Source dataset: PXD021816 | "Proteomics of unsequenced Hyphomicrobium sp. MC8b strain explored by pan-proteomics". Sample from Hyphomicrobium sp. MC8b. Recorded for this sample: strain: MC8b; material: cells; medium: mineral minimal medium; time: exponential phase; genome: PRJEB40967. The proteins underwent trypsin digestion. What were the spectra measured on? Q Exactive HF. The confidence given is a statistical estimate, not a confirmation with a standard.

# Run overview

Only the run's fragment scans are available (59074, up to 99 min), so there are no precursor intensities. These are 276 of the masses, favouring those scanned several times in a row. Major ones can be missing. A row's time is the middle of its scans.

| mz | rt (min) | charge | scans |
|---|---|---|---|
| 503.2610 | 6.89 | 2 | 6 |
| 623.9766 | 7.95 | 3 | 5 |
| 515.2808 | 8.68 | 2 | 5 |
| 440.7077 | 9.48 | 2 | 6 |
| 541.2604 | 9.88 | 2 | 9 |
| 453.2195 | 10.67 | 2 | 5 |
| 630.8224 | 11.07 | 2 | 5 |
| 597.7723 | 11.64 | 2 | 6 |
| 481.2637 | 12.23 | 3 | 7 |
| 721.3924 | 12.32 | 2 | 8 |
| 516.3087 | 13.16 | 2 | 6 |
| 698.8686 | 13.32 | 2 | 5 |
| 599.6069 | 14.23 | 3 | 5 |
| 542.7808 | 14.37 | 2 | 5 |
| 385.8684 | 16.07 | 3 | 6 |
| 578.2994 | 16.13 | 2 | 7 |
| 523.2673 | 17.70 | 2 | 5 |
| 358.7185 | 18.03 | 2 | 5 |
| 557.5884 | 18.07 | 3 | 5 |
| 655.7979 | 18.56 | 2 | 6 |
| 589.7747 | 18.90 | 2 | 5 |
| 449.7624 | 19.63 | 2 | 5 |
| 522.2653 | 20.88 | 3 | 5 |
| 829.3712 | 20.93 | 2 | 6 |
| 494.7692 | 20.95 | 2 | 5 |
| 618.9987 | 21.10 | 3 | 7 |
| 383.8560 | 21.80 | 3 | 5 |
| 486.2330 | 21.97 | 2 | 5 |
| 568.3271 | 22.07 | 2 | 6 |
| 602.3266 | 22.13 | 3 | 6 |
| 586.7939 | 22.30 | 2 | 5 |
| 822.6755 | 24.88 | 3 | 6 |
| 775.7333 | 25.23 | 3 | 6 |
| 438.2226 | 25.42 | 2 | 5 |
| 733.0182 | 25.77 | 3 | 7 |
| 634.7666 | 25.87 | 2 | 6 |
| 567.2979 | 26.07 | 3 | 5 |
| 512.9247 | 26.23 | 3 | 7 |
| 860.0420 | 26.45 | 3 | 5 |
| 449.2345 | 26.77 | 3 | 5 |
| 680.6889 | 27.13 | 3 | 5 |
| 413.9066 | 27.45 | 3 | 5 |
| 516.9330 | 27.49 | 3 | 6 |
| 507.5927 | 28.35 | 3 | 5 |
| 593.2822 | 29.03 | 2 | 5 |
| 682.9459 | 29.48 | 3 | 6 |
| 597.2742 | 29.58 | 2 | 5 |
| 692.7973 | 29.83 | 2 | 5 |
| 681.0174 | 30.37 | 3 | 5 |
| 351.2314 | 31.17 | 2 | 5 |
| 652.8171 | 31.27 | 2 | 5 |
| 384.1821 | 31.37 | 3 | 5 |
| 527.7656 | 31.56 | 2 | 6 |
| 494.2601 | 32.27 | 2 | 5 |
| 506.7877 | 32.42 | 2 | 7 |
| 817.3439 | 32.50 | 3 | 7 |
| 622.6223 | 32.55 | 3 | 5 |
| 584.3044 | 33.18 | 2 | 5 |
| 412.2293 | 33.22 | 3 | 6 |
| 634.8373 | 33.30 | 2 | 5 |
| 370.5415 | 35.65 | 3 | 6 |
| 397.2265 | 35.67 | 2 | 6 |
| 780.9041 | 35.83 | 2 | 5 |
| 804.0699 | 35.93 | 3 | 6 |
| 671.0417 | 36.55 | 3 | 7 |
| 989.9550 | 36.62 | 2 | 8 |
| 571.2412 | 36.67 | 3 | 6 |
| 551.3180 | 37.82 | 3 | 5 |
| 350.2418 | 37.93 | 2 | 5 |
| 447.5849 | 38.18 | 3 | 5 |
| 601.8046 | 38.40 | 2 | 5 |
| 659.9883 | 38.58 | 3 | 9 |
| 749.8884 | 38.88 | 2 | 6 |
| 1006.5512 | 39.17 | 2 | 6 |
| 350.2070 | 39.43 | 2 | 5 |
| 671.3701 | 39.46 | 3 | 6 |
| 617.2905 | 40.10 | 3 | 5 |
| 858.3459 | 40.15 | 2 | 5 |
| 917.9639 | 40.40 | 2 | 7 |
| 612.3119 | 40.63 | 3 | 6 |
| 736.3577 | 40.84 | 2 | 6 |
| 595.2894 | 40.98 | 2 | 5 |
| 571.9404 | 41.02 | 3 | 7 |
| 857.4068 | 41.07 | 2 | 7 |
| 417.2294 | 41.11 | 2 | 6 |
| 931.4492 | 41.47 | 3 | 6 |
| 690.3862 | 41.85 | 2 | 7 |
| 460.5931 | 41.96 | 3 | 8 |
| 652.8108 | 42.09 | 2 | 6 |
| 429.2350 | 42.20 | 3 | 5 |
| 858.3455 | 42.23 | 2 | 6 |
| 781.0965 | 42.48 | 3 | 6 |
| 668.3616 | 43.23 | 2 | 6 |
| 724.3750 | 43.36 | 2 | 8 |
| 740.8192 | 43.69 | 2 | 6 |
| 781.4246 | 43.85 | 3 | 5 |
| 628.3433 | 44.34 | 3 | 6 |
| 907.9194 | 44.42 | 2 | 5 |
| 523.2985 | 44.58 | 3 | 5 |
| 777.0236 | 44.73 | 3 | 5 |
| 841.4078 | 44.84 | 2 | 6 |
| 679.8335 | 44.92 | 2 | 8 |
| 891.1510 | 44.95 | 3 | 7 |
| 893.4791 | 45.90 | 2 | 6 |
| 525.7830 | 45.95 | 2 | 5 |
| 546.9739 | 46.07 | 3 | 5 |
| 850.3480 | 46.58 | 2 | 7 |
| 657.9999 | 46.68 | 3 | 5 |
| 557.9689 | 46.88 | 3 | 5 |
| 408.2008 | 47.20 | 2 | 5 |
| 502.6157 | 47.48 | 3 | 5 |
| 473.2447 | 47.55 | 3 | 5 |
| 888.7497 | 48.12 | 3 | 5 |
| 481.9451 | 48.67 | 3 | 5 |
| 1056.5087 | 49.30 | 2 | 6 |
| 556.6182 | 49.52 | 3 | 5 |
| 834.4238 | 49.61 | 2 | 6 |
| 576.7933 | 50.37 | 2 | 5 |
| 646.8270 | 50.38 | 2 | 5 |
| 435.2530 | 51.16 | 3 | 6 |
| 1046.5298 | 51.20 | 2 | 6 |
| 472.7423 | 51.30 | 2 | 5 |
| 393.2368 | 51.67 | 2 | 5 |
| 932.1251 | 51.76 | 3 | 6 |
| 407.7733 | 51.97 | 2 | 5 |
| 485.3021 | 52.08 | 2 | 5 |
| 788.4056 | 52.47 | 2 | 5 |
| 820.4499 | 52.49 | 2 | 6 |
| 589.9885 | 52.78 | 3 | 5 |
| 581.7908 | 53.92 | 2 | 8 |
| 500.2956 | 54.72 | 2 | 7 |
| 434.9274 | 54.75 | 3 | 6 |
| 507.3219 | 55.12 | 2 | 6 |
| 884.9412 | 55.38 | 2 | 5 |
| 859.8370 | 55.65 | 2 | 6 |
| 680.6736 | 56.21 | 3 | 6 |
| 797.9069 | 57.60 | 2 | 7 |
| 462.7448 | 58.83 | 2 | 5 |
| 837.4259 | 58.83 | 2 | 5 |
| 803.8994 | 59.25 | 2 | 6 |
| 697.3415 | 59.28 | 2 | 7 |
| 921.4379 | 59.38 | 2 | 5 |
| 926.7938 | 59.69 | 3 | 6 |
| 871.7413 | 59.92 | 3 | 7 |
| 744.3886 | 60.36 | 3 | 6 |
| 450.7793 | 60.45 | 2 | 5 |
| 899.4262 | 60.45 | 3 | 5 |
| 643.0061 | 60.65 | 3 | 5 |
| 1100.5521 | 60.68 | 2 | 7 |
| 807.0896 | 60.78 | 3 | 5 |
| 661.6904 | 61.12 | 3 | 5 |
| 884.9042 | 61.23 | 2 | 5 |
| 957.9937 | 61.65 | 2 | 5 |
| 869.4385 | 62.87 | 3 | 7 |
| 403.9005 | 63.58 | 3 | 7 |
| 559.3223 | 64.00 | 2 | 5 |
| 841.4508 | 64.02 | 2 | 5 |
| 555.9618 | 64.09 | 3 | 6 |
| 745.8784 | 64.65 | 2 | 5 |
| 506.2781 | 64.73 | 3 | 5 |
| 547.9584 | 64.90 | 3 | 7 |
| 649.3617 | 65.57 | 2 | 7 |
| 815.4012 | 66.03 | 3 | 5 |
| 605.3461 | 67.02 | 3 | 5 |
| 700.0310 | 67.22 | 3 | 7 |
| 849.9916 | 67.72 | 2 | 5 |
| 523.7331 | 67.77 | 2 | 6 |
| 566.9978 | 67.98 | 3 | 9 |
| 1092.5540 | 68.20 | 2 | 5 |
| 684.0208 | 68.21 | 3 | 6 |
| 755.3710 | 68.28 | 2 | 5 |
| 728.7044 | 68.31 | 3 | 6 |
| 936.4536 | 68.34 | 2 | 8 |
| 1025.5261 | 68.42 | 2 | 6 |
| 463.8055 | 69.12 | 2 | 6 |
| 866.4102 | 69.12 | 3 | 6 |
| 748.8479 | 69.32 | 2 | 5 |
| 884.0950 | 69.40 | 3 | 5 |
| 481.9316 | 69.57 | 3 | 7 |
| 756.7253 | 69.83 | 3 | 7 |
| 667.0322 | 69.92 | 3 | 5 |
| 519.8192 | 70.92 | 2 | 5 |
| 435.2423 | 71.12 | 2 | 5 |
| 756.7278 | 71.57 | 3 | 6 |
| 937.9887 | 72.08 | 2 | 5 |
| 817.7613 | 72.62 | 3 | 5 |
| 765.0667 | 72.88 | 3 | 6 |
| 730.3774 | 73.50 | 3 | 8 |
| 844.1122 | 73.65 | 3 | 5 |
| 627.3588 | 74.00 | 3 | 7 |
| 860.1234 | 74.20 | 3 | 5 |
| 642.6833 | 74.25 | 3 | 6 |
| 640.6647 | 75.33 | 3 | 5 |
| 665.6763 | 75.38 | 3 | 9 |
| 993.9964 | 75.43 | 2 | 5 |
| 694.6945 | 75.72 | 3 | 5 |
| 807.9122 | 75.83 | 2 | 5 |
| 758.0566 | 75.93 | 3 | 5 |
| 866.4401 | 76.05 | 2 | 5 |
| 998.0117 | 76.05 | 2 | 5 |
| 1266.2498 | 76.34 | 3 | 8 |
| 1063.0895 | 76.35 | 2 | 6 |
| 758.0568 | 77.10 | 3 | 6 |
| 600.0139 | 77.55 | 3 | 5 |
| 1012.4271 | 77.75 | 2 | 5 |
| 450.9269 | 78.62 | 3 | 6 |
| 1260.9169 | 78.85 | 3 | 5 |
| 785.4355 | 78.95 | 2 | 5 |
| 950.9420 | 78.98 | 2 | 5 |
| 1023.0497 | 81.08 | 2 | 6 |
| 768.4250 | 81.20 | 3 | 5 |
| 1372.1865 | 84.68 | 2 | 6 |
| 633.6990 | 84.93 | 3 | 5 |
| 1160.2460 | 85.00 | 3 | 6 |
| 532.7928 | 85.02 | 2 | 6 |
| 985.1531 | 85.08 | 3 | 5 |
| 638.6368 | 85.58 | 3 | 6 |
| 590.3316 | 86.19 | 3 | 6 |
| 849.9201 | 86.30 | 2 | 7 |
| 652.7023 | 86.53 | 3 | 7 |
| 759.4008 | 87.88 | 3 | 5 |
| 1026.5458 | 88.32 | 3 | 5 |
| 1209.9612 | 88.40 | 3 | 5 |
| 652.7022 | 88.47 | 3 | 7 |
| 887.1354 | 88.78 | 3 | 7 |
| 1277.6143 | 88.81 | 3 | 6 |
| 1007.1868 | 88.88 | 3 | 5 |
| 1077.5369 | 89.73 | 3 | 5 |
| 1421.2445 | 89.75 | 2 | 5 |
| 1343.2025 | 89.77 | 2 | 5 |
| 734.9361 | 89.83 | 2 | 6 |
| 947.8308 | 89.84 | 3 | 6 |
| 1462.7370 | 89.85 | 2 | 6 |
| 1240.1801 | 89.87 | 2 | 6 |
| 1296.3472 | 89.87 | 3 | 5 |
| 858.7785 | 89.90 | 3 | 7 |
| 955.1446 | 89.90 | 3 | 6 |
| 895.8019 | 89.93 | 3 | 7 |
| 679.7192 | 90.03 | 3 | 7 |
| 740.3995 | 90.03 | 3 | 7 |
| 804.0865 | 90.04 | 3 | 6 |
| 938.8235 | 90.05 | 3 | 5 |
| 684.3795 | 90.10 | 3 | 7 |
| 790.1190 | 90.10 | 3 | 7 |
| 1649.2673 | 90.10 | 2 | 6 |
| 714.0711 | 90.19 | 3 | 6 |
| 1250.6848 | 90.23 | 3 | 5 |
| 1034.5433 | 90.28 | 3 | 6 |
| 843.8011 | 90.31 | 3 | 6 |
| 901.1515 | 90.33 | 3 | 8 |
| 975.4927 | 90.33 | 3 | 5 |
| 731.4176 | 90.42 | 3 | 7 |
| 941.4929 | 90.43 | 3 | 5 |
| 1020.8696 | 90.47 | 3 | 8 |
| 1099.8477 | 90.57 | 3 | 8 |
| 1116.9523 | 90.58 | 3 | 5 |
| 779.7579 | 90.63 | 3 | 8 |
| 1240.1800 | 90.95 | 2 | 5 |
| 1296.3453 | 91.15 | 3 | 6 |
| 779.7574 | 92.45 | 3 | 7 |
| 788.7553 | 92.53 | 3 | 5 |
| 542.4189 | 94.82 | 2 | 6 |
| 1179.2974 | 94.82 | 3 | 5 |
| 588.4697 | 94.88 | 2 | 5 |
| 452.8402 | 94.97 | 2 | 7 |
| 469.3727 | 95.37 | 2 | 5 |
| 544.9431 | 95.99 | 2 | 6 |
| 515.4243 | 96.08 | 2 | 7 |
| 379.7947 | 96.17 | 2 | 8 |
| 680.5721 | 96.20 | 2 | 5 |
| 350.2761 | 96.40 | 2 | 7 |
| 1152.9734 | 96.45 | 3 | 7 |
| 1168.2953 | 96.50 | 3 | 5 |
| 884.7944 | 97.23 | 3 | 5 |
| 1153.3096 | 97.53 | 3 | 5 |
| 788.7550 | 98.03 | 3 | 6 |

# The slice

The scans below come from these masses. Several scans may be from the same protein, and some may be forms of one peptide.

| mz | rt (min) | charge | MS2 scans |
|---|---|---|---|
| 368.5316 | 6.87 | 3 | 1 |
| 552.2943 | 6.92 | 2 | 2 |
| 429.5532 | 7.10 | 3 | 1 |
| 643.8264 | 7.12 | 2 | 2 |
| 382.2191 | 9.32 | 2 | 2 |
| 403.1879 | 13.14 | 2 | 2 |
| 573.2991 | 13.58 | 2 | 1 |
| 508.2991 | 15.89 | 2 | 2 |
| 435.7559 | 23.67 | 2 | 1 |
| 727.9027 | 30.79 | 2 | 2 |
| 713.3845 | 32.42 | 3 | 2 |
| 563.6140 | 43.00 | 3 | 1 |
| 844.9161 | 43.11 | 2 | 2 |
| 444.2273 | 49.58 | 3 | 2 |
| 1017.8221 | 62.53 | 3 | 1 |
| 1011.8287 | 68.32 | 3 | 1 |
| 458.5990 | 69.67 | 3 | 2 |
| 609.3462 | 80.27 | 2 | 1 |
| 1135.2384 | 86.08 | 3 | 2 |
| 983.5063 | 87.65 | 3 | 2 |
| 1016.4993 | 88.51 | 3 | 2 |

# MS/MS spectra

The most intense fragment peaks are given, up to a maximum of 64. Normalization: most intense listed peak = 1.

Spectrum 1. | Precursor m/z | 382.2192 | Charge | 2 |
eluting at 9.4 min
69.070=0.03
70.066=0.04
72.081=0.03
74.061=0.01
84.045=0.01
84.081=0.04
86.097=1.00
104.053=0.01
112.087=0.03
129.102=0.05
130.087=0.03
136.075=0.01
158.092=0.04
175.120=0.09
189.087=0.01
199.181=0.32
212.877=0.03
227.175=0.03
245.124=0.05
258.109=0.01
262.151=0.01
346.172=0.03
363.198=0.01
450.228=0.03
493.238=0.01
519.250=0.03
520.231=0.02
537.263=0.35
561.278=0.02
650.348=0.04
Best candidate: IISSTSR - confident
Protein: Two-component system, NtrC family, nitrogen regulation response regulator NtrX (SAMN04488557_4015, A0A1I7NWG6, Hyphomicrobium facile)
Annotation:
  175.120 y1
  262.151 y2
  363.198 y3
  450.228 y4
  537.263 y5
  650.348 y6
  227.175 b2
  158.092 y1-NH3
  245.124 y2-NH3
  346.172 y3-NH3
  519.250 y5-H2O
  520.231 y5-NH3
  199.181 a2
  189.087 ST internal
  74.061 imm. T
  86.097 imm. L/I
  112.087 imm. R-NH3

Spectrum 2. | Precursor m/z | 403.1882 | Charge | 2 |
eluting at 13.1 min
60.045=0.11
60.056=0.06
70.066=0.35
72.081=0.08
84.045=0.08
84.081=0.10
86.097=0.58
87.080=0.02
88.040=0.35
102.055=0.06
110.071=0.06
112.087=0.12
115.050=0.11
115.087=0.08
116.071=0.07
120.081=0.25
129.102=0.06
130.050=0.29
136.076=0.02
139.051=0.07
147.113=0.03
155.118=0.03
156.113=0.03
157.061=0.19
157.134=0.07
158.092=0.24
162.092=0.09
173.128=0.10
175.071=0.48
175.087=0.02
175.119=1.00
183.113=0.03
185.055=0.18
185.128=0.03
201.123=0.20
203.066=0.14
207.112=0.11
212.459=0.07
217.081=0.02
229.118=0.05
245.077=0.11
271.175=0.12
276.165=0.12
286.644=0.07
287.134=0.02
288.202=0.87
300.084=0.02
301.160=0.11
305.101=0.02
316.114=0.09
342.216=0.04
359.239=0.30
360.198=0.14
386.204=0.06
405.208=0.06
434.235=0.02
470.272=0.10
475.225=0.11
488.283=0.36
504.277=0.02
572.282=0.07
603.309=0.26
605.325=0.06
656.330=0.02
Best candidate: DSDEALR - fairly confident
Protein: Two-component system, NtrC family, nitrogen regulation response regulator NtrX (SAMN04488557_4015, A0A1I7NWG6, Hyphomicrobium facile)
Annotation:
  175.119 y1
  288.202 y2
  359.239 y3
  488.283 y4
  603.309 y5
  203.066 b2
  158.092 y1-NH3
  271.175 y2-NH3
  342.216 y3-NH3
  470.272 y4-H2O
  185.055 b2-H2O
  300.084 b3-H2O
  88.040 a1
  175.071 a2
  157.134 AL-CO internal
  185.128 AL internal
  217.081 DE-CO internal
  245.077 DE internal
  316.114 DEA internal
  60.045 imm. S
  84.045 imm. E-H2O
  86.097 imm. L/I
  102.055 imm. E
  112.087 imm. R-NH3

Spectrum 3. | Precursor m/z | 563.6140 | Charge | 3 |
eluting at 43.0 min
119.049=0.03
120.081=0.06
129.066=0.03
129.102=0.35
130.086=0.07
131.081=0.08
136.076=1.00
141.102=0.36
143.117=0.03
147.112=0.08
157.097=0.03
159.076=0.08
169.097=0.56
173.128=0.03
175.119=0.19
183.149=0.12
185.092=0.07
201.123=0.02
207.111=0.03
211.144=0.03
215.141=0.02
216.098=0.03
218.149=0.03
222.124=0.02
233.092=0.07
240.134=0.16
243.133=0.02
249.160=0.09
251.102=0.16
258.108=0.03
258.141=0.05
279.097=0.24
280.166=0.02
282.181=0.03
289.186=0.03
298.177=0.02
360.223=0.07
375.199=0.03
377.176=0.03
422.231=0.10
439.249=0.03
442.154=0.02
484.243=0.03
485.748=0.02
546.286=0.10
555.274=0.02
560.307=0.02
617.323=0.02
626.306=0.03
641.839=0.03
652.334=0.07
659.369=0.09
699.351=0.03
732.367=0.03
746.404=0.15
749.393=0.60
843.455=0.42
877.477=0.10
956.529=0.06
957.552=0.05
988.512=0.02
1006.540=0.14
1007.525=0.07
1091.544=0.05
Best candidate: GAYDYIEKPFKSDR - confident
Protein: Two-component system, NtrC family, nitrogen regulation response regulator NtrX (SAMN04488557_4015, A0A1I7NWG6, Hyphomicrobium facile)
Annotation:
  175.119 y1
  377.176 y3
  652.334 y5
  749.393 y6
  375.199 y6^2
  877.477 y7
  439.249 y7^2
  1006.540 y8
  560.307 y9^2
  641.839 y10^2
  699.351 y11^2
  129.066 b2
  732.367 y6-NH3
  988.512 y8-H2O
  120.081 imm. F
  136.076 imm. Y

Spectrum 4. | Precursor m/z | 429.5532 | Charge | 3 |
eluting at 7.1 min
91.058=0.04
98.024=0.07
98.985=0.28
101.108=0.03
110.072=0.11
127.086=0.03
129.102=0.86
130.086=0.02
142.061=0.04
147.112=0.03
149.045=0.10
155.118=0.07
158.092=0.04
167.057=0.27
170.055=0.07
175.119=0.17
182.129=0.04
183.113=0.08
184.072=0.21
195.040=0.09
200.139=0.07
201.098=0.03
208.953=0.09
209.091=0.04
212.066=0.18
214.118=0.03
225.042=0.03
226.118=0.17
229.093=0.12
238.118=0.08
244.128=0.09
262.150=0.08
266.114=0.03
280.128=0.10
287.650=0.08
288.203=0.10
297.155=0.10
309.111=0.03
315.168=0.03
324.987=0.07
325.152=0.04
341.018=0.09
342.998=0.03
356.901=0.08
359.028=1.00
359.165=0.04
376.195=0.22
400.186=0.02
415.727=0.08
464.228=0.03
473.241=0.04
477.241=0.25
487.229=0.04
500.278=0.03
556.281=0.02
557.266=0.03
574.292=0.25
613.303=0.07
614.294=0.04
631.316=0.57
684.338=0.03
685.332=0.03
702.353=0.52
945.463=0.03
Best candidate: NNIDKAGPTNSR - confident
Protein: Two-component system, NtrC family, nitrogen regulation response regulator NtrX (SAMN04488557_4015, A0A1I7NWG6, Hyphomicrobium facile)
Annotation:
  175.119 y1
  262.150 y2
  376.195 y3
  477.241 y4
  574.292 y5
  287.650 y5^2
  631.316 y6
  702.353 y7
  415.727 y8^2
  473.241 y9^2
  229.093 b2
  158.092 y1-NH3
  359.165 y3-NH3
  556.281 y5-H2O
  557.266 y5-NH3
  613.303 y6-H2O
  614.294 y6-NH3
  684.338 y7-H2O
  685.332 y7-NH3
  212.066 b2-NH3
  325.152 b3-NH3
  201.098 a2
  226.118 AGP internal
  315.168 DKA internal
  101.108 imm. K

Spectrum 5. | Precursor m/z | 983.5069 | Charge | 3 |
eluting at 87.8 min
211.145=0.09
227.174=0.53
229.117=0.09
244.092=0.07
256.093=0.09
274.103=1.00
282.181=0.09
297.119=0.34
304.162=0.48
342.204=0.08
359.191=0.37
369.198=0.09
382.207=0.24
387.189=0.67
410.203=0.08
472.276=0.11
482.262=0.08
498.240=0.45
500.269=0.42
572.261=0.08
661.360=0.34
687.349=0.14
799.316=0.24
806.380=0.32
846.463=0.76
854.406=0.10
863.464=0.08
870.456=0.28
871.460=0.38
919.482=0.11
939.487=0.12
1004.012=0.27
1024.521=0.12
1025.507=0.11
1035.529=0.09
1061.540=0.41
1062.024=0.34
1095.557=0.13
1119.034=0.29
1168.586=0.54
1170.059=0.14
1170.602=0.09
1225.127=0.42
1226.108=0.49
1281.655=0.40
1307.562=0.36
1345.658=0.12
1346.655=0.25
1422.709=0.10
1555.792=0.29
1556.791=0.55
Best candidate: SADILIVDDEADIRDLVAGILQDEGHR - confident
Protein: Two-component system, NtrC family, nitrogen regulation response regulator NtrX (SAMN04488557_4015, A0A1I7NWG6, Hyphomicrobium facile)
Annotation:
  369.198 y3
  498.240 y4
  854.406 y7
  1024.521 y9
  1095.557 y10
  1422.709 y13
  846.463 y15^2
  939.487 y17^2
  1004.012 y18^2
  1061.540 y19^2
  1119.034 y20^2
  1168.586 y21^2
  1225.127 y22^2
  1281.655 y23^2
  274.103 b3
  387.189 b4
  500.269 b5
  256.093 b3-H2O
  482.262 b5-H2O
  359.191 a4
  472.276 a5
  227.174 IL internal
  229.117 DI internal
  244.092 QD internal
  342.204 DIL internal

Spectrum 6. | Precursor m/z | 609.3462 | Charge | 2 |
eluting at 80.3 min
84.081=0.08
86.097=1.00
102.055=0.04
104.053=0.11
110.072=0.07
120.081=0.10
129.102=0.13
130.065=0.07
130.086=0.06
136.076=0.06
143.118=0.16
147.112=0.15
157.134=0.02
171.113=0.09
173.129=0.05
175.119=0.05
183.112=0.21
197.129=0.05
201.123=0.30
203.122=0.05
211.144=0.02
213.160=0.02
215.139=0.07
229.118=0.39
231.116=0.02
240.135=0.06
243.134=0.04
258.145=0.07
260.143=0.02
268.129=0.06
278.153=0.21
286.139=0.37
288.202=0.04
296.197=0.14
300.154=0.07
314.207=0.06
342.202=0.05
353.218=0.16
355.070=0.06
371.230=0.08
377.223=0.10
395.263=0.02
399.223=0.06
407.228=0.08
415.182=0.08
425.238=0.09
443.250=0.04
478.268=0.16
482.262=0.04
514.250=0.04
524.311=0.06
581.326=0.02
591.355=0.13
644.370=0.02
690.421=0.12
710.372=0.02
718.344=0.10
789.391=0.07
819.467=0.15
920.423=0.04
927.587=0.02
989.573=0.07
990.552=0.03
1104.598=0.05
Best candidate: LDGLEVLTVMK - confident
Protein: Two-component system, NtrC family, nitrogen regulation response regulator NtrX (SAMN04488557_4015, A0A1I7NWG6, Hyphomicrobium facile)
Annotation:
  147.112 y1
  278.153 y2
  377.223 y3
  478.268 y4
  591.355 y5
  690.421 y6
  819.467 y7
  989.573 y9
  1104.598 y10
  229.118 b2
  286.139 b3
  399.223 b4
  129.102 y1-H2O
  130.086 y1-NH3
  260.143 y2-H2O
  268.129 b3-H2O
  201.123 a2
  258.145 a3
  371.230 a4
  143.118 GL-CO internal
  171.113 GL internal
  197.129 LT-H2O internal
  203.122 VM-CO internal
  213.160 VL internal
  215.139 LT internal
  231.116 VM internal
  243.134 LE internal
  296.197 VLT-H2O internal
  300.154 GLE internal
  314.207 VLT internal
  342.202 LEV internal
  415.182 DGLE internal
  443.250 EVLT internal
  84.081 imm. K-NH3
  86.097 imm. L/I
  102.055 imm. E
  104.053 imm. M

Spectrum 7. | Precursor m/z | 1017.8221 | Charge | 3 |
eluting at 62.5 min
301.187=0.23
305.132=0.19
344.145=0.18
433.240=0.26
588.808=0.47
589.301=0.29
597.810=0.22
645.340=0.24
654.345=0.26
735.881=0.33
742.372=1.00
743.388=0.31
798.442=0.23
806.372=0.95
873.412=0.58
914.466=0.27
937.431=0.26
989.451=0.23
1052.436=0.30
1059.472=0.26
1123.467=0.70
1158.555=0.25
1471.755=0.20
Best candidate: KVGALEEAHTGTLYIDEVADMPM(ox)ETQGK with an M+2 precursor - leaning; or KVGALEEAHTGTLYIDEVADMP(ox)METQGK with an M+2 precursor - doubtful
The peaks do not settle the modification site.
Protein: Two-component system, NtrC family, nitrogen regulation response regulator NtrX (SAMN04488557_4015, A0A1I7NWG6, Hyphomicrobium facile)
Annotation under the best match:
  433.240 y4
  806.372 y7
  1052.436 y9
  1123.467 y10
  798.442 b8
  597.810 b12^2
  654.345 b13^2
  735.881 b14^2
  914.466 b17^2
  742.372 y7-CH4SO
  873.412 y8-CH4SO
  1059.472 y10-CH4SO
  588.808 b12-H2O^2
  589.301 b12-NH3^2
  645.340 b13-H2O^2
  344.145 DEV internal

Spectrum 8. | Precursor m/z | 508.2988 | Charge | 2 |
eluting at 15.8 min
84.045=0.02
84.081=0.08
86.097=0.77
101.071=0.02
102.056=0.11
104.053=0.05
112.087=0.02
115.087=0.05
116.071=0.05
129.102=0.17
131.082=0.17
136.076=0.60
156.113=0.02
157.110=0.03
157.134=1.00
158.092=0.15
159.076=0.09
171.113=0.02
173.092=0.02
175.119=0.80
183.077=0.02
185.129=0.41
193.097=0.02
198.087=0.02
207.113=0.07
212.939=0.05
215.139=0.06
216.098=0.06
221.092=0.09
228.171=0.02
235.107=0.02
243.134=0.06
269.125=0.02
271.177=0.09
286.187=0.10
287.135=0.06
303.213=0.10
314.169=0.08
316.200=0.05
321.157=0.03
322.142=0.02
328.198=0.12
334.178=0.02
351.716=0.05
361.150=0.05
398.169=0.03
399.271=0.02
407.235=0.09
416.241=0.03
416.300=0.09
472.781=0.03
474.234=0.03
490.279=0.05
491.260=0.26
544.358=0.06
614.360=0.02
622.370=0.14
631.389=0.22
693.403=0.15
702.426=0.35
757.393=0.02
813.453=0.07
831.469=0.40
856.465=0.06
Best candidate: ALEASQLKR - confident
Protein: Two-component system, NtrC family, nitrogen regulation response regulator NtrX (SAMN04488557_4015, A0A1I7NWG6, Hyphomicrobium facile)
Annotation:
  175.119 y1
  303.213 y2
  416.300 y3
  544.358 y4
  631.389 y5
  316.200 y5^2
  702.426 y6
  351.716 y6^2
  831.469 y7
  416.241 y7^2
  472.781 y8^2
  185.129 b2
  314.169 b3
  157.110 y1-H2O
  158.092 y1-NH3
  286.187 y2-NH3
  399.271 y3-NH3
  614.360 y5-NH3
  813.453 y7-H2O
  407.235 y7-H2O^2
  157.134 a2
  131.082 AS-CO internal
  159.076 AS internal
  198.087 SQ-H2O internal
  215.139 LE-CO internal
  216.098 SQ internal
  243.134 LE internal
  269.125 ASQ-H2O internal
  287.135 ASQ internal
  84.045 imm. E-H2O
  84.081 imm. K-NH3
  86.097 imm. L/I
  101.071 imm. Q
  102.056 imm. E
  112.087 imm. R-NH3

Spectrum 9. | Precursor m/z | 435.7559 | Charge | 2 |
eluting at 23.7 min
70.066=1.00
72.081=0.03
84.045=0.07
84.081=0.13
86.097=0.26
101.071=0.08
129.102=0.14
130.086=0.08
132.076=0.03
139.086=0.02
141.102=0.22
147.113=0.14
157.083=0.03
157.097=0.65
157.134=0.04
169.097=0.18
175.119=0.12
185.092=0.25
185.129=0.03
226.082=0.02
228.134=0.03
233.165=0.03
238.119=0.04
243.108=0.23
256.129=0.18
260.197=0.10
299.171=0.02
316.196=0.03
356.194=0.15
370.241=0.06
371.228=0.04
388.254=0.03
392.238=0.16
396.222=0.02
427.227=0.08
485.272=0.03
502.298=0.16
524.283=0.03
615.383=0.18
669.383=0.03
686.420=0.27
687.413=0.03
Best candidate: SPAINQLK - confident
Protein: Two-component system, NtrC family, nitrogen regulation response regulator NtrX (SAMN04488557_4015, A0A1I7NWG6, Hyphomicrobium facile)
Annotation:
  147.113 y1
  260.197 y2
  388.254 y3
  502.298 y4
  615.383 y5
  686.420 y6
  392.238 y7^2
  185.092 b2
  256.129 b3
  129.102 y1-H2O
  130.086 y1-NH3
  371.228 y3-NH3
  485.272 y4-NH3
  238.119 b3-H2O
  157.097 a2
  228.134 a3
  141.102 PA-CO internal
  157.134 AI-CO internal
  169.097 PA internal
  185.129 AI internal
  243.108 NQ internal
  299.171 AIN internal
  356.194 INQ internal
  396.222 PAIN internal
  427.227 AINQ internal
  524.283 PAINQ internal
  70.066 imm. P
  84.045 imm. Q-NH3
  84.081 imm. K-NH3
  86.097 imm. L/I
  101.071 imm. Q

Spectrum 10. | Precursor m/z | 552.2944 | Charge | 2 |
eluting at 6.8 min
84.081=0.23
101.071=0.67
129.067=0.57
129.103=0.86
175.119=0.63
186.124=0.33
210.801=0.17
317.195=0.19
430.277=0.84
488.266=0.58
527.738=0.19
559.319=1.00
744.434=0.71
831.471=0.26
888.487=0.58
Best candidate: GASGSGKELAAR - confident
Protein: a variant or close relative of Two-component system, NtrC family, nitrogen regulation response regulator NtrX (SAMN04488557_4015, A0A1I7NWG6, Hyphomicrobium facile)
Annotation:
  175.119 y1
  317.195 y3
  430.277 y4
  559.319 y5
  744.434 y7
  831.471 y8
  888.487 y9
  488.266 y10^2
  129.067 b2
  101.071 a2
  186.124 GK internal
  84.081 imm. K-NH3

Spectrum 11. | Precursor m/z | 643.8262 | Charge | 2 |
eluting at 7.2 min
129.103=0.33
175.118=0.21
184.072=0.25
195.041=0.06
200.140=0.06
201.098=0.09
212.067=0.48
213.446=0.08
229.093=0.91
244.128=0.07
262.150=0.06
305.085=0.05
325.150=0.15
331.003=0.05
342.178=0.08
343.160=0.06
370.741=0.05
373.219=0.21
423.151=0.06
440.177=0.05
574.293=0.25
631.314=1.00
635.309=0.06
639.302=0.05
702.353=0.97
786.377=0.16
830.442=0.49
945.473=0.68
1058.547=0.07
The same neutral mass as scan 4, at another charge and at about the same time. Shared peaks include scan 4's b2, y1, y2, y5, y6 and y7.
Best candidate: NNIDKAGPTNSR - confident
Protein: Two-component system, NtrC family, nitrogen regulation response regulator NtrX (SAMN04488557_4015, A0A1I7NWG6, Hyphomicrobium facile)
Annotation:
  175.118 y1
  262.150 y2
  574.293 y5
  631.314 y6
  702.353 y7
  830.442 y8
  945.473 y9
  1058.547 y10
  229.093 b2
  342.178 b3
  212.067 b2-NH3
  325.150 b3-NH3
  440.177 b4-NH3
  639.302 b6-NH3
  201.098 a2
  635.309 parent-NH3^2
  200.140 KA internal
  244.128 DK internal
  343.160 NID internal

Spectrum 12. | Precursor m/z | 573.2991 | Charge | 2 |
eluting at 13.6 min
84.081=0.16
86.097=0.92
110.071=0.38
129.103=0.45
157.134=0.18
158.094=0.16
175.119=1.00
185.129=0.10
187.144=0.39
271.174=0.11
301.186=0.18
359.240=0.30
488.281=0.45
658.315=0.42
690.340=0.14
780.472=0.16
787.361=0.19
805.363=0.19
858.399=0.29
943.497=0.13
Compared with scan 2, the neutral mass is about 340.22 Da heavier. Shared peaks include that scan's y1, y3 and y4.
Best candidate: LARDSDEALR - confident
Protein: Two-component system, NtrC family, nitrogen regulation response regulator NtrX (SAMN04488557_4015, A0A1I7NWG6, Hyphomicrobium facile)
Annotation:
  175.119 y1
  359.240 y3
  488.281 y4
  690.340 y6
  805.363 y7
  185.129 b2
  658.315 b6
  787.361 b7
  858.399 b8
  158.094 y1-NH3
  271.174 y2-NH3
  157.134 a2
  86.097 imm. L/I

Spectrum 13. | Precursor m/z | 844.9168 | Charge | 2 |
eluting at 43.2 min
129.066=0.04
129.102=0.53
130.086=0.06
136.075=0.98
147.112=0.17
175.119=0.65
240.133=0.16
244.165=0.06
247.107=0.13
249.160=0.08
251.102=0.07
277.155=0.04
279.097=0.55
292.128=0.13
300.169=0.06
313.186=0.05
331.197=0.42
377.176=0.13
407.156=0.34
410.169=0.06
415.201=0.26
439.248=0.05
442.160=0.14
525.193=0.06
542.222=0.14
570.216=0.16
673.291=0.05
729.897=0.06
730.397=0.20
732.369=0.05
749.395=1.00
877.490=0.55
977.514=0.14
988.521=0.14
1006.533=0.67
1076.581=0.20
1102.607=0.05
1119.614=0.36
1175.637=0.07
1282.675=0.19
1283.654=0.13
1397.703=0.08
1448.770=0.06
The same neutral mass as scan 3, at another charge and at about the same time. Recurring here: scan 3's b2, y1, y3, y6, y7, y7^2 and y8.
Best candidate: GAYDYIEKPFKSDR - confident
Protein: Two-component system, NtrC family, nitrogen regulation response regulator NtrX (SAMN04488557_4015, A0A1I7NWG6, Hyphomicrobium facile)
Annotation:
  175.119 y1
  377.176 y3
  749.395 y6
  877.490 y7
  439.248 y7^2
  1006.533 y8
  1119.614 y9
  1282.675 y10
  1397.703 y11
  129.066 b2
  292.128 b3
  407.156 b4
  570.216 b5
  732.369 y6-NH3
  988.521 y8-H2O
  542.222 a5
  249.160 YI-CO internal
  251.102 YD-CO internal
  277.155 YI internal
  279.097 YD internal
  442.160 YDY internal
  136.075 imm. Y

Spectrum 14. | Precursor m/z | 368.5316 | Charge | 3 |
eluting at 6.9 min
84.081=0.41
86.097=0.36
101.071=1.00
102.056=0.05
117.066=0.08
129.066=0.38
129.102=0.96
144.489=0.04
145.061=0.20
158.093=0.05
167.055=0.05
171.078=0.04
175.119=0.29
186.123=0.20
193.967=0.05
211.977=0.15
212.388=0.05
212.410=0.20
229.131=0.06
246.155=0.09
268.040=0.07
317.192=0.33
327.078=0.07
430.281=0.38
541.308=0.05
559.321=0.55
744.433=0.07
The same neutral mass as scan 10, at another charge and at about the same time. The peaks in common include that scan's b2, y1, y3, y4, y5 and y7.
Best candidate: GASGSGKELAAR - confident
Protein: a variant or close relative of Two-component system, NtrC family, nitrogen regulation response regulator NtrX (SAMN04488557_4015, A0A1I7NWG6, Hyphomicrobium facile)
Annotation:
  175.119 y1
  246.155 y2
  317.192 y3
  430.281 y4
  559.321 y5
  744.433 y7
  129.066 b2
  158.093 y1-NH3
  229.131 y2-NH3
  541.308 y5-H2O
  101.071 a2
  117.066 SG-CO internal
  145.061 SG internal
  186.123 GK internal
  84.081 imm. K-NH3
  86.097 imm. L/I
  102.056 imm. E

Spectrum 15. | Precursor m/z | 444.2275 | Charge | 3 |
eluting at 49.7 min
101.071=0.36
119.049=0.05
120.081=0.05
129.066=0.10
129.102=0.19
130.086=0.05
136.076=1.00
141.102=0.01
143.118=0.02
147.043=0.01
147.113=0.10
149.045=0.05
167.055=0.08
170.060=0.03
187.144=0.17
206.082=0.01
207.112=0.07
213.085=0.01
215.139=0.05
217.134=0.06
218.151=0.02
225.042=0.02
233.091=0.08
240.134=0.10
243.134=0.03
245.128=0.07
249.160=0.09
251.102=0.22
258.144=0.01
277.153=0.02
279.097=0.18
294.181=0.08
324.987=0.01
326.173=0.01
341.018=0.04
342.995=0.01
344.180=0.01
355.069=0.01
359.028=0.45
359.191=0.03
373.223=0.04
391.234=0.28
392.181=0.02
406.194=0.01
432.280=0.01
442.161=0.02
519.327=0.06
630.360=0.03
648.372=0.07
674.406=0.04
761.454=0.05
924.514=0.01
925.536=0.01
Compared with scan 13, this peptide measures about 358.16 Da lighter. Shared peaks include scan 13's b2. Moved by the same mass: scan 13's y6 to 391.234 (y3 here), y7 to 519.327 (y4 here), y8 to 648.372 (y5 here), y9 to 761.454 (y6 here), y10 to 924.514 (y7 here).
Best candidate: GAYDYIEKPFK - confident
Protein: Two-component system, NtrC family, nitrogen regulation response regulator NtrX (SAMN04488557_4015, A0A1I7NWG6, Hyphomicrobium facile)
Annotation:
  147.113 y1
  294.181 y2
  391.234 y3
  519.327 y4
  648.372 y5
  761.454 y6
  924.514 y7
  129.066 b2
  129.102 y1-H2O
  130.086 y1-NH3
  277.153 y2-NH3
  373.223 y3-H2O
  630.360 y5-H2O
  101.071 a2
  215.139 IE-CO internal
  217.134 PF-CO internal
  240.134 EK-H2O internal
  243.134 IE internal
  245.128 PF internal
  251.102 YD-CO internal
  258.144 EK internal
  279.097 YD internal
  392.181 DYI internal
  406.194 YIE internal
  442.161 YDY internal
  120.081 imm. F
  136.076 imm. Y

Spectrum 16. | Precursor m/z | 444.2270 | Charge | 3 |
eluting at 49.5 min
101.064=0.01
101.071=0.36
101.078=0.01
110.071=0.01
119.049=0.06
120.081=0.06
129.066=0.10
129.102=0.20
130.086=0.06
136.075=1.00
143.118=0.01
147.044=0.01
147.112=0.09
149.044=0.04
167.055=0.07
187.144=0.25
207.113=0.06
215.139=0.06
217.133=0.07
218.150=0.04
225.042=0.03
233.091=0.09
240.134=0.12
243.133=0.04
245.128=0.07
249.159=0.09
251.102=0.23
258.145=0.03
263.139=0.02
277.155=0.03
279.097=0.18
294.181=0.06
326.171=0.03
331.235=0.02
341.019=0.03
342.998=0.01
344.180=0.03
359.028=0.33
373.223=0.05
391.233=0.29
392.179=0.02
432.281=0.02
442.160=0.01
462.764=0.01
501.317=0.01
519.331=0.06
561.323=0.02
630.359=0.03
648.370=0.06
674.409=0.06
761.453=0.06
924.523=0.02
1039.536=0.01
Same precursor as scan 15 and at about the same time. The peaks in common include that scan's b2, y1, y2, y3, y4, y5, y6 and y7.
Best candidate: GAYDYIEKPFK - confident
Protein: Two-component system, NtrC family, nitrogen regulation response regulator NtrX (SAMN04488557_4015, A0A1I7NWG6, Hyphomicrobium facile)
Annotation:
  147.112 y1
  294.181 y2
  391.233 y3
  519.331 y4
  648.370 y5
  761.453 y6
  924.523 y7
  462.764 y7^2
  1039.536 y8
  129.066 b2
  129.102 y1-H2O
  130.086 y1-NH3
  277.155 y2-NH3
  373.223 y3-H2O
  501.317 y4-H2O
  630.359 y5-H2O
  101.071 a2
  215.139 IE-CO internal
  217.133 PF-CO internal
  240.134 EK-H2O internal
  243.133 IE internal
  245.128 PF internal
  251.102 YD-CO internal
  258.145 EK internal
  279.097 YD internal
  392.179 DYI internal
  442.160 YDY internal
  120.081 imm. F
  136.075 imm. Y

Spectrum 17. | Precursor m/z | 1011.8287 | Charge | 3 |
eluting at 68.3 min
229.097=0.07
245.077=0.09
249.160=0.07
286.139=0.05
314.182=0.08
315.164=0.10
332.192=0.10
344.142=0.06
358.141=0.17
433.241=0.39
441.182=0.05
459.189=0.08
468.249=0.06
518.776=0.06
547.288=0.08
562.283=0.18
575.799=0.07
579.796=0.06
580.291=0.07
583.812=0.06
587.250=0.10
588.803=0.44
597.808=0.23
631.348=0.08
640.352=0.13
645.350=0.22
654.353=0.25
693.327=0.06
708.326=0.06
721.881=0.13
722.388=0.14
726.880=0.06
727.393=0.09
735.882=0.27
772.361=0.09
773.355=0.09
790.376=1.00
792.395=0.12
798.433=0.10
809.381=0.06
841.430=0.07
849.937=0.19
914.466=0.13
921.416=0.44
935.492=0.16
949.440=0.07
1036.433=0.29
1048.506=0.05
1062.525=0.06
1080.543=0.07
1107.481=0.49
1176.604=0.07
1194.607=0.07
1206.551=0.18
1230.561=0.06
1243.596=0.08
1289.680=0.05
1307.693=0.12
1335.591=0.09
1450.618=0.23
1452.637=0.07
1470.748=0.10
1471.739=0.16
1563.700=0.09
Best candidate: KVGALEEAHTGTLYIDEVADMPMETQGK - fairly confident
Protein: Two-component system, NtrC family, nitrogen regulation response regulator NtrX (SAMN04488557_4015, A0A1I7NWG6, Hyphomicrobium facile)
Annotation:
  332.192 y3
  433.241 y4
  562.283 y5
  693.327 y6
  790.376 y7
  921.416 y8
  1036.433 y9
  1107.481 y10
  1206.551 y11
  1335.591 y12
  1450.618 y13
  1563.700 y14
  727.393 b7
  798.433 b8
  935.492 b9
  468.249 b9^2
  518.776 b10^2
  547.288 b11^2
  1194.607 b12
  597.808 b12^2
  1307.693 b13
  654.353 b13^2
  1470.748 b14
  735.882 b14^2
  849.937 b16^2
  914.466 b17^2
  314.182 y3-H2O
  315.164 y3-NH3
  772.361 y7-H2O
  773.355 y7-NH3
  1176.604 b12-H2O
  588.803 b12-H2O^2
  1289.680 b13-H2O
  645.350 b13-H2O^2
  726.880 b14-H2O^2
  841.430 b16-NH3^2
  1048.506 b20-NH3^2
  245.077 DE internal
  286.139 VAD internal
  344.142 DEV internal
  358.141 PME internal
  459.189 PMET internal
  587.250 PMETQ internal
  1471.739 b14 M+1

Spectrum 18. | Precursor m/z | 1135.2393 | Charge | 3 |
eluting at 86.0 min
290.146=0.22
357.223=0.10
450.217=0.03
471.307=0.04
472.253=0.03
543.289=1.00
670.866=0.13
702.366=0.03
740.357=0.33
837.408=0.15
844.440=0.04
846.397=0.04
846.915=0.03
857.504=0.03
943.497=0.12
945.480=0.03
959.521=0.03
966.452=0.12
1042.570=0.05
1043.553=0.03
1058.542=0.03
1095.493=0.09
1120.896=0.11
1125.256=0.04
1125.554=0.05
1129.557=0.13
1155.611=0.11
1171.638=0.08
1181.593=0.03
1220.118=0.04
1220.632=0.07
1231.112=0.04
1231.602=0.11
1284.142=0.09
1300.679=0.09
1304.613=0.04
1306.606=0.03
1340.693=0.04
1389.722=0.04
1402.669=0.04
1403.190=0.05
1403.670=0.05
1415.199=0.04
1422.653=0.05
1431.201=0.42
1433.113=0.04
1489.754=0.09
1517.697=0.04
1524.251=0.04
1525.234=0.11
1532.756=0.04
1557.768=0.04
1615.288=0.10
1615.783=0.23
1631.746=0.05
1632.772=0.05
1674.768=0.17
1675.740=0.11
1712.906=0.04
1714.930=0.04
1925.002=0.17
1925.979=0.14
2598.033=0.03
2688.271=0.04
Best candidate: SLRADGPFVVLNAAAMVPDRVEEELFGTEDR - fairly confident
Protein: a variant or close relative of Two-component system, NtrC family, nitrogen regulation response regulator NtrX (SAMN04488557_4015, A0A1I7NWG6, Hyphomicrobium facile)
Annotation:
  290.146 y2
  837.408 y7
  966.452 y8
  1095.493 y9
  740.357 y12^2
  846.397 y14^2
  1231.112 y22^2
  1431.201 y26^2
  1524.251 y28^2
  357.223 b3
  543.289 b5
  844.440 b8
  943.497 b9
  472.253 b9^2
  1042.570 b10
  670.866 b13^2
  1712.906 b17
  1925.002 b19
  1284.142 b24^2
  1340.693 b25^2
  1557.768 b29^2
  1615.288 b30^2
  1674.768 y14-NH3
  1129.557 parent-NH3^3
  1615.783 b30^2 M+1

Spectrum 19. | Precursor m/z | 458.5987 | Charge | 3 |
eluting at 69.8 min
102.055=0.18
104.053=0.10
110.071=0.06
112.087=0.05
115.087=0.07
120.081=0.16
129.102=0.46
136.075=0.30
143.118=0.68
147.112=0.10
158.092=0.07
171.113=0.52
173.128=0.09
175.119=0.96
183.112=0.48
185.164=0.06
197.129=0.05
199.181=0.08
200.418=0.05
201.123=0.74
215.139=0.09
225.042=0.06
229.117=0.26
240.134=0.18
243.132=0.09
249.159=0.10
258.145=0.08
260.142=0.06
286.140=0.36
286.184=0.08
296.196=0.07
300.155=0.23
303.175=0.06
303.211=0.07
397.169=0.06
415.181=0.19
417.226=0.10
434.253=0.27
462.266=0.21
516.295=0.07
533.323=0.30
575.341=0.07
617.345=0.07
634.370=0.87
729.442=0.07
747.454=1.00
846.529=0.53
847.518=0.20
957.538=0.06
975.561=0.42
Compared with scan 6, this peptide measures about 156.10 Da heavier. Shared peaks include that scan's b2 and b3. Shifted by that mass: scan 6's y1 to 303.211 (y2 here), y2 to 434.253 (y3 here), y3 to 533.323 (y4 here), y4 to 634.370 (y5 here), y5 to 747.454 (y6 here).
Best candidate: LDGLEVLTVMKR - confident
Protein: Two-component system, NtrC family, nitrogen regulation response regulator NtrX (SAMN04488557_4015, A0A1I7NWG6, Hyphomicrobium facile)
Annotation:
  175.119 y1
  303.211 y2
  434.253 y3
  533.323 y4
  634.370 y5
  747.454 y6
  846.529 y7
  975.561 y8
  229.117 b2
  286.140 b3
  158.092 y1-NH3
  286.184 y2-NH3
  417.226 y3-NH3
  516.295 y4-NH3
  617.345 y5-NH3
  729.442 y6-H2O
  201.123 a2
  258.145 a3
  143.118 GL-CO internal
  171.113 GL internal
  197.129 LT-H2O internal
  215.139 LT internal
  243.132 LE internal
  260.142 MK internal
  300.155 GLE internal
  415.181 DGLE internal
  102.055 imm. E
  104.053 imm. M
  112.087 imm. R-NH3

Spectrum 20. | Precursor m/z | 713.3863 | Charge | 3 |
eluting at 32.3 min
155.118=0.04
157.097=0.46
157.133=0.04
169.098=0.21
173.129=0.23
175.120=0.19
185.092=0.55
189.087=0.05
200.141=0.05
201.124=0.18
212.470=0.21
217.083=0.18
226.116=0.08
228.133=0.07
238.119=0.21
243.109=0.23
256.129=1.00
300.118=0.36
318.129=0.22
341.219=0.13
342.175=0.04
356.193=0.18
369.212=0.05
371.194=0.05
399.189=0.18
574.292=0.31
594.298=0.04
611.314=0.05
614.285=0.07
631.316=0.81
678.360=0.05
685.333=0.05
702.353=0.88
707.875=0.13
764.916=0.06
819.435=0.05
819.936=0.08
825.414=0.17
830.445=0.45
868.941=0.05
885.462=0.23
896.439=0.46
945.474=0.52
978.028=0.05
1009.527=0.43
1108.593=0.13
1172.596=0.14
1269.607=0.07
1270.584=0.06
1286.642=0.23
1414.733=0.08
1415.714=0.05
Relative to scan 11, this peptide measures about 851.50 Da heavier. Recurring here: scan 11's y1, y5, y6, y7, y8 and y9.
Best candidate: SPAINQLKNNIDKAGPTNSR - fairly confident
Protein: Two-component system, NtrC family, nitrogen regulation response regulator NtrX (SAMN04488557_4015, A0A1I7NWG6, Hyphomicrobium facile)
Annotation:
  175.120 y1
  574.292 y5
  631.316 y6
  702.353 y7
  830.445 y8
  945.474 y9
  1172.596 y11
  1286.642 y12
  1414.733 y13
  707.875 y13^2
  885.462 y16^2
  185.092 b2
  256.129 b3
  369.212 b4
  611.314 b6
  614.285 y6-NH3
  685.333 y7-NH3
  1269.607 y12-NH3
  819.435 y15-H2O^2
  819.936 y15-NH3^2
  238.119 b3-H2O
  157.097 a2
  228.133 a3
  341.219 a4
  169.098 PA internal
  200.141 KA internal
  226.116 AGP internal
  243.109 NQ internal
  342.175 NNI internal
  356.193 INQ internal

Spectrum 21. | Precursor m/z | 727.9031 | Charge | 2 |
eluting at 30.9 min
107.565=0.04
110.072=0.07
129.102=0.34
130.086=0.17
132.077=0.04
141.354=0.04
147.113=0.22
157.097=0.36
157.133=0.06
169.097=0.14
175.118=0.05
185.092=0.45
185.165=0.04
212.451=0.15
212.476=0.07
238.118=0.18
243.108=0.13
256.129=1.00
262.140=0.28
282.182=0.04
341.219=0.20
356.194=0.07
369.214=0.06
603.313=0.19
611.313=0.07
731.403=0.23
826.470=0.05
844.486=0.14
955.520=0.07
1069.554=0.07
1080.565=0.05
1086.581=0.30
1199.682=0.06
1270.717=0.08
Against scan 9, the neutral mass is about 584.29 Da heavier. Shared peaks include that scan's b2, b3 and y1. Moved by the same mass: scan 9's y2 to 844.486 (y7 here), y4 to 1086.581 (y9 here), y5 to 1199.682 (y10 here), y6 to 1270.717 (y11 here).
Best candidate: SPAINQLKNNIDK - confident
Protein: Two-component system, NtrC family, nitrogen regulation response regulator NtrX (SAMN04488557_4015, A0A1I7NWG6, Hyphomicrobium facile)
Annotation:
  147.113 y1
  262.140 y2
  603.313 y5
  731.403 y6
  844.486 y7
  1086.581 y9
  1199.682 y10
  1270.717 y11
  185.092 b2
  256.129 b3
  369.214 b4
  611.313 b6
  1080.565 b10
  129.102 y1-H2O
  130.086 y1-NH3
  826.470 y7-H2O
  955.520 y8-NH3
  1069.554 y9-NH3
  238.118 b3-H2O
  157.097 a2
  341.219 a4
  169.097 PA internal
  243.108 NQ internal
  282.182 PAI internal
  356.194 INQ internal

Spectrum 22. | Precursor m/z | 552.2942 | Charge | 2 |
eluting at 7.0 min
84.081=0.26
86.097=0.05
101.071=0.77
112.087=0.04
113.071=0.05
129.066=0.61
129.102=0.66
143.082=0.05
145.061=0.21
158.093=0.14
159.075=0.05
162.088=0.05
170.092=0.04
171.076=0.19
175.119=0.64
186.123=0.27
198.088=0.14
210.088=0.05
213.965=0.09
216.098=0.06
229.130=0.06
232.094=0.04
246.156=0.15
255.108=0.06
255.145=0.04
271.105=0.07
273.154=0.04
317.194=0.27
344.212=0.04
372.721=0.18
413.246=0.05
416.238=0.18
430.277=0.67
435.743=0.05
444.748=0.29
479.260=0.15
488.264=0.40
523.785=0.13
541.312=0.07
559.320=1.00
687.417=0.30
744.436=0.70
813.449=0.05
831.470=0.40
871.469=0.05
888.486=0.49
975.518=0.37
Same precursor as scan 10 and at about the same time. The peaks in common include that scan's y1, y3, y4, y5, y7, y8, y9 and y10^2.
Best candidate: GASGSGKELAAR - confident
Protein: a variant or close relative of Two-component system, NtrC family, nitrogen regulation response regulator NtrX (SAMN04488557_4015, A0A1I7NWG6, Hyphomicrobium facile)
Annotation:
  175.119 y1
  246.156 y2
  317.194 y3
  430.277 y4
  559.320 y5
  687.417 y6
  344.212 y6^2
  744.436 y7
  372.721 y7^2
  831.470 y8
  416.238 y8^2
  888.486 y9
  444.748 y9^2
  975.518 y10
  488.264 y10^2
  523.785 y11^2
  129.066 b2
  216.098 b3
  158.093 y1-NH3
  229.130 y2-NH3
  413.246 y4-NH3
  541.312 y5-H2O
  813.449 y8-H2O
  871.469 y9-NH3
  435.743 y9-H2O^2
  479.260 y10-H2O^2
  198.088 b3-H2O
  255.108 b4-H2O
  101.071 a2
  143.082 AA internal
  145.061 SG internal
  159.075 AS internal
  186.123 GK internal
  232.094 SGS internal
  255.145 SGK-H2O internal
  273.154 SGK internal
  84.081 imm. K-NH3
  86.097 imm. L/I
  112.087 imm. R-NH3

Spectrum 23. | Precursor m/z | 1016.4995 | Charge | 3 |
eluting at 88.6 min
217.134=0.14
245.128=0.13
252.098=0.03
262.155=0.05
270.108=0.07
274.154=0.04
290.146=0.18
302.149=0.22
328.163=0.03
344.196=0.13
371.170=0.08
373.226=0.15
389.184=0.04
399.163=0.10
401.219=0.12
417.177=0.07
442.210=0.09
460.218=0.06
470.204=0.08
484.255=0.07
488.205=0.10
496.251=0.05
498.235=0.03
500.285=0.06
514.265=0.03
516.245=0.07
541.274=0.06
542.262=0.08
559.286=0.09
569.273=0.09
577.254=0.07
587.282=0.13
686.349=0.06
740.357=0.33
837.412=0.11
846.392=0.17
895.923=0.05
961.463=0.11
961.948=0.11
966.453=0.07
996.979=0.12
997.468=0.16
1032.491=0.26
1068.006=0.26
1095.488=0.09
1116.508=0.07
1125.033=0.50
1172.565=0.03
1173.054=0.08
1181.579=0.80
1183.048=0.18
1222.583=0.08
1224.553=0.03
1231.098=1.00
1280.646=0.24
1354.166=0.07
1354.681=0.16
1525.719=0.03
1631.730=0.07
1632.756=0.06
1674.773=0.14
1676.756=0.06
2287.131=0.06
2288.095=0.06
Relative to scan 18, the neutral mass is about 356.22 Da lighter. The peaks in common include that scan's y2, y7, y8, y9, y12^2, y14^2 and y22^2. Moved by the same mass: scan 18's b9 to 587.282 (b6 here), b10 to 686.349 (b7 here).
Best candidate: ADGPFVVLNAAAMVPDRVEEELFGTEDR - confident
Protein: a variant or close relative of Two-component system, NtrC family, nitrogen regulation response regulator NtrX (SAMN04488557_4015, A0A1I7NWG6, Hyphomicrobium facile)
Annotation:
  290.146 y2
  577.254 y5
  837.412 y7
  966.453 y8
  1095.488 y9
  1224.553 y10
  740.357 y12^2
  846.392 y14^2
  895.923 y15^2
  961.463 y16^2
  996.979 y17^2
  1032.491 y18^2
  1068.006 y19^2
  1125.033 y20^2
  1181.579 y21^2
  1231.098 y22^2
  1280.646 y23^2
  1354.166 y24^2
  488.205 b5
  587.282 b6
  686.349 b7
  1674.773 y14-NH3
  1116.508 y20-NH3^2
  1172.565 y21-H2O^2
  1173.054 y21-NH3^2
  1222.583 y22-NH3^2
  470.204 b5-H2O
  569.273 b6-H2O
  460.218 a5
  559.286 a6
  217.134 PF-CO internal
  245.128 PF internal
  270.108 DGP internal
  302.149 GPF internal
  328.163 NAAA internal
  344.196 PFV internal
  401.219 GPFV internal
  417.177 DGPF internal
  514.265 RVEE internal

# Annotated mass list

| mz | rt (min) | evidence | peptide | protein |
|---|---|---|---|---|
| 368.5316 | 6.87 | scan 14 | GASGSGKELAAR | a variant or close relative of Two-component system, NtrC family, nitrogen regulation response regulator NtrX (A0A1I7NWG6) |
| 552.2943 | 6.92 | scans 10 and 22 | GASGSGKELAAR | a variant or close relative of Two-component system, NtrC family, nitrogen regulation response regulator NtrX (A0A1I7NWG6) |
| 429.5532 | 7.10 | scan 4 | NNIDKAGPTNSR | Two-component system, NtrC family, nitrogen regulation response regulator NtrX (A0A1I7NWG6) |
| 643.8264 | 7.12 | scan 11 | NNIDKAGPTNSR | Two-component system, NtrC family, nitrogen regulation response regulator NtrX (A0A1I7NWG6) |
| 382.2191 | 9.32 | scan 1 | IISSTSR | Two-component system, NtrC family, nitrogen regulation response regulator NtrX (A0A1I7NWG6) |
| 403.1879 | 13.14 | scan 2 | DSDEALR | Two-component system, NtrC family, nitrogen regulation response regulator NtrX (A0A1I7NWG6) |
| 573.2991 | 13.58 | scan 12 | LARDSDEALR | Two-component system, NtrC family, nitrogen regulation response regulator NtrX (A0A1I7NWG6) |
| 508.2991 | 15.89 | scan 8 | ALEASQLKR | Two-component system, NtrC family, nitrogen regulation response regulator NtrX (A0A1I7NWG6) |
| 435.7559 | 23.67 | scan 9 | SPAINQLK | Two-component system, NtrC family, nitrogen regulation response regulator NtrX (A0A1I7NWG6) |
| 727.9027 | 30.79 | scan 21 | SPAINQLKNNIDK | Two-component system, NtrC family, nitrogen regulation response regulator NtrX (A0A1I7NWG6) |
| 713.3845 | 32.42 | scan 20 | SPAINQLKNNIDKAGPTNSR | Two-component system, NtrC family, nitrogen regulation response regulator NtrX (A0A1I7NWG6) |
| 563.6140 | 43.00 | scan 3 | GAYDYIEKPFKSDR | Two-component system, NtrC family, nitrogen regulation response regulator NtrX (A0A1I7NWG6) |
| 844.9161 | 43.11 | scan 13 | GAYDYIEKPFKSDR | Two-component system, NtrC family, nitrogen regulation response regulator NtrX (A0A1I7NWG6) |
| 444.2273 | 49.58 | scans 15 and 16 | GAYDYIEKPFK | Two-component system, NtrC family, nitrogen regulation response regulator NtrX (A0A1I7NWG6) |
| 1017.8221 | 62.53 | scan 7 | KVGALEEAHTGTLYIDEVADMPM(ox)ETQGK with an M+2 precursor (site uncertain) | Two-component system, NtrC family, nitrogen regulation response regulator NtrX (A0A1I7NWG6) |
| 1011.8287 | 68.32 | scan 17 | KVGALEEAHTGTLYIDEVADMPMETQGK | Two-component system, NtrC family, nitrogen regulation response regulator NtrX (A0A1I7NWG6) |
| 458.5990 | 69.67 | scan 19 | LDGLEVLTVMKR | Two-component system, NtrC family, nitrogen regulation response regulator NtrX (A0A1I7NWG6) |
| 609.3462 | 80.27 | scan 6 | LDGLEVLTVMK | Two-component system, NtrC family, nitrogen regulation response regulator NtrX (A0A1I7NWG6) |
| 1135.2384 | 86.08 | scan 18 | SLRADGPFVVLNAAAMVPDRVEEELFGTEDR | a variant or close relative of Two-component system, NtrC family, nitrogen regulation response regulator NtrX (A0A1I7NWG6) |
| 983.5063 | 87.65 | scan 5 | SADILIVDDEADIRDLVAGILQDEGHR | Two-component system, NtrC family, nitrogen regulation response regulator NtrX (A0A1I7NWG6) |
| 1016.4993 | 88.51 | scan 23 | ADGPFVVLNAAAMVPDRVEEELFGTEDR | a variant or close relative of Two-component system, NtrC family, nitrogen regulation response regulator NtrX (A0A1I7NWG6) |

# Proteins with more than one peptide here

- Scans 1, 2, 3, 4, 5, 6, 7, 8, 9, 10, 11, 12, 13, 14, 15, 16, 17, 18, 19, 20, 21, 22 and 23: 17 peptides of Two-component system, NtrC family, nitrogen regulation response regulator NtrX (SAMN04488557_4015, A0A1I7NWG6, Hyphomicrobium facile) or of its close relatives.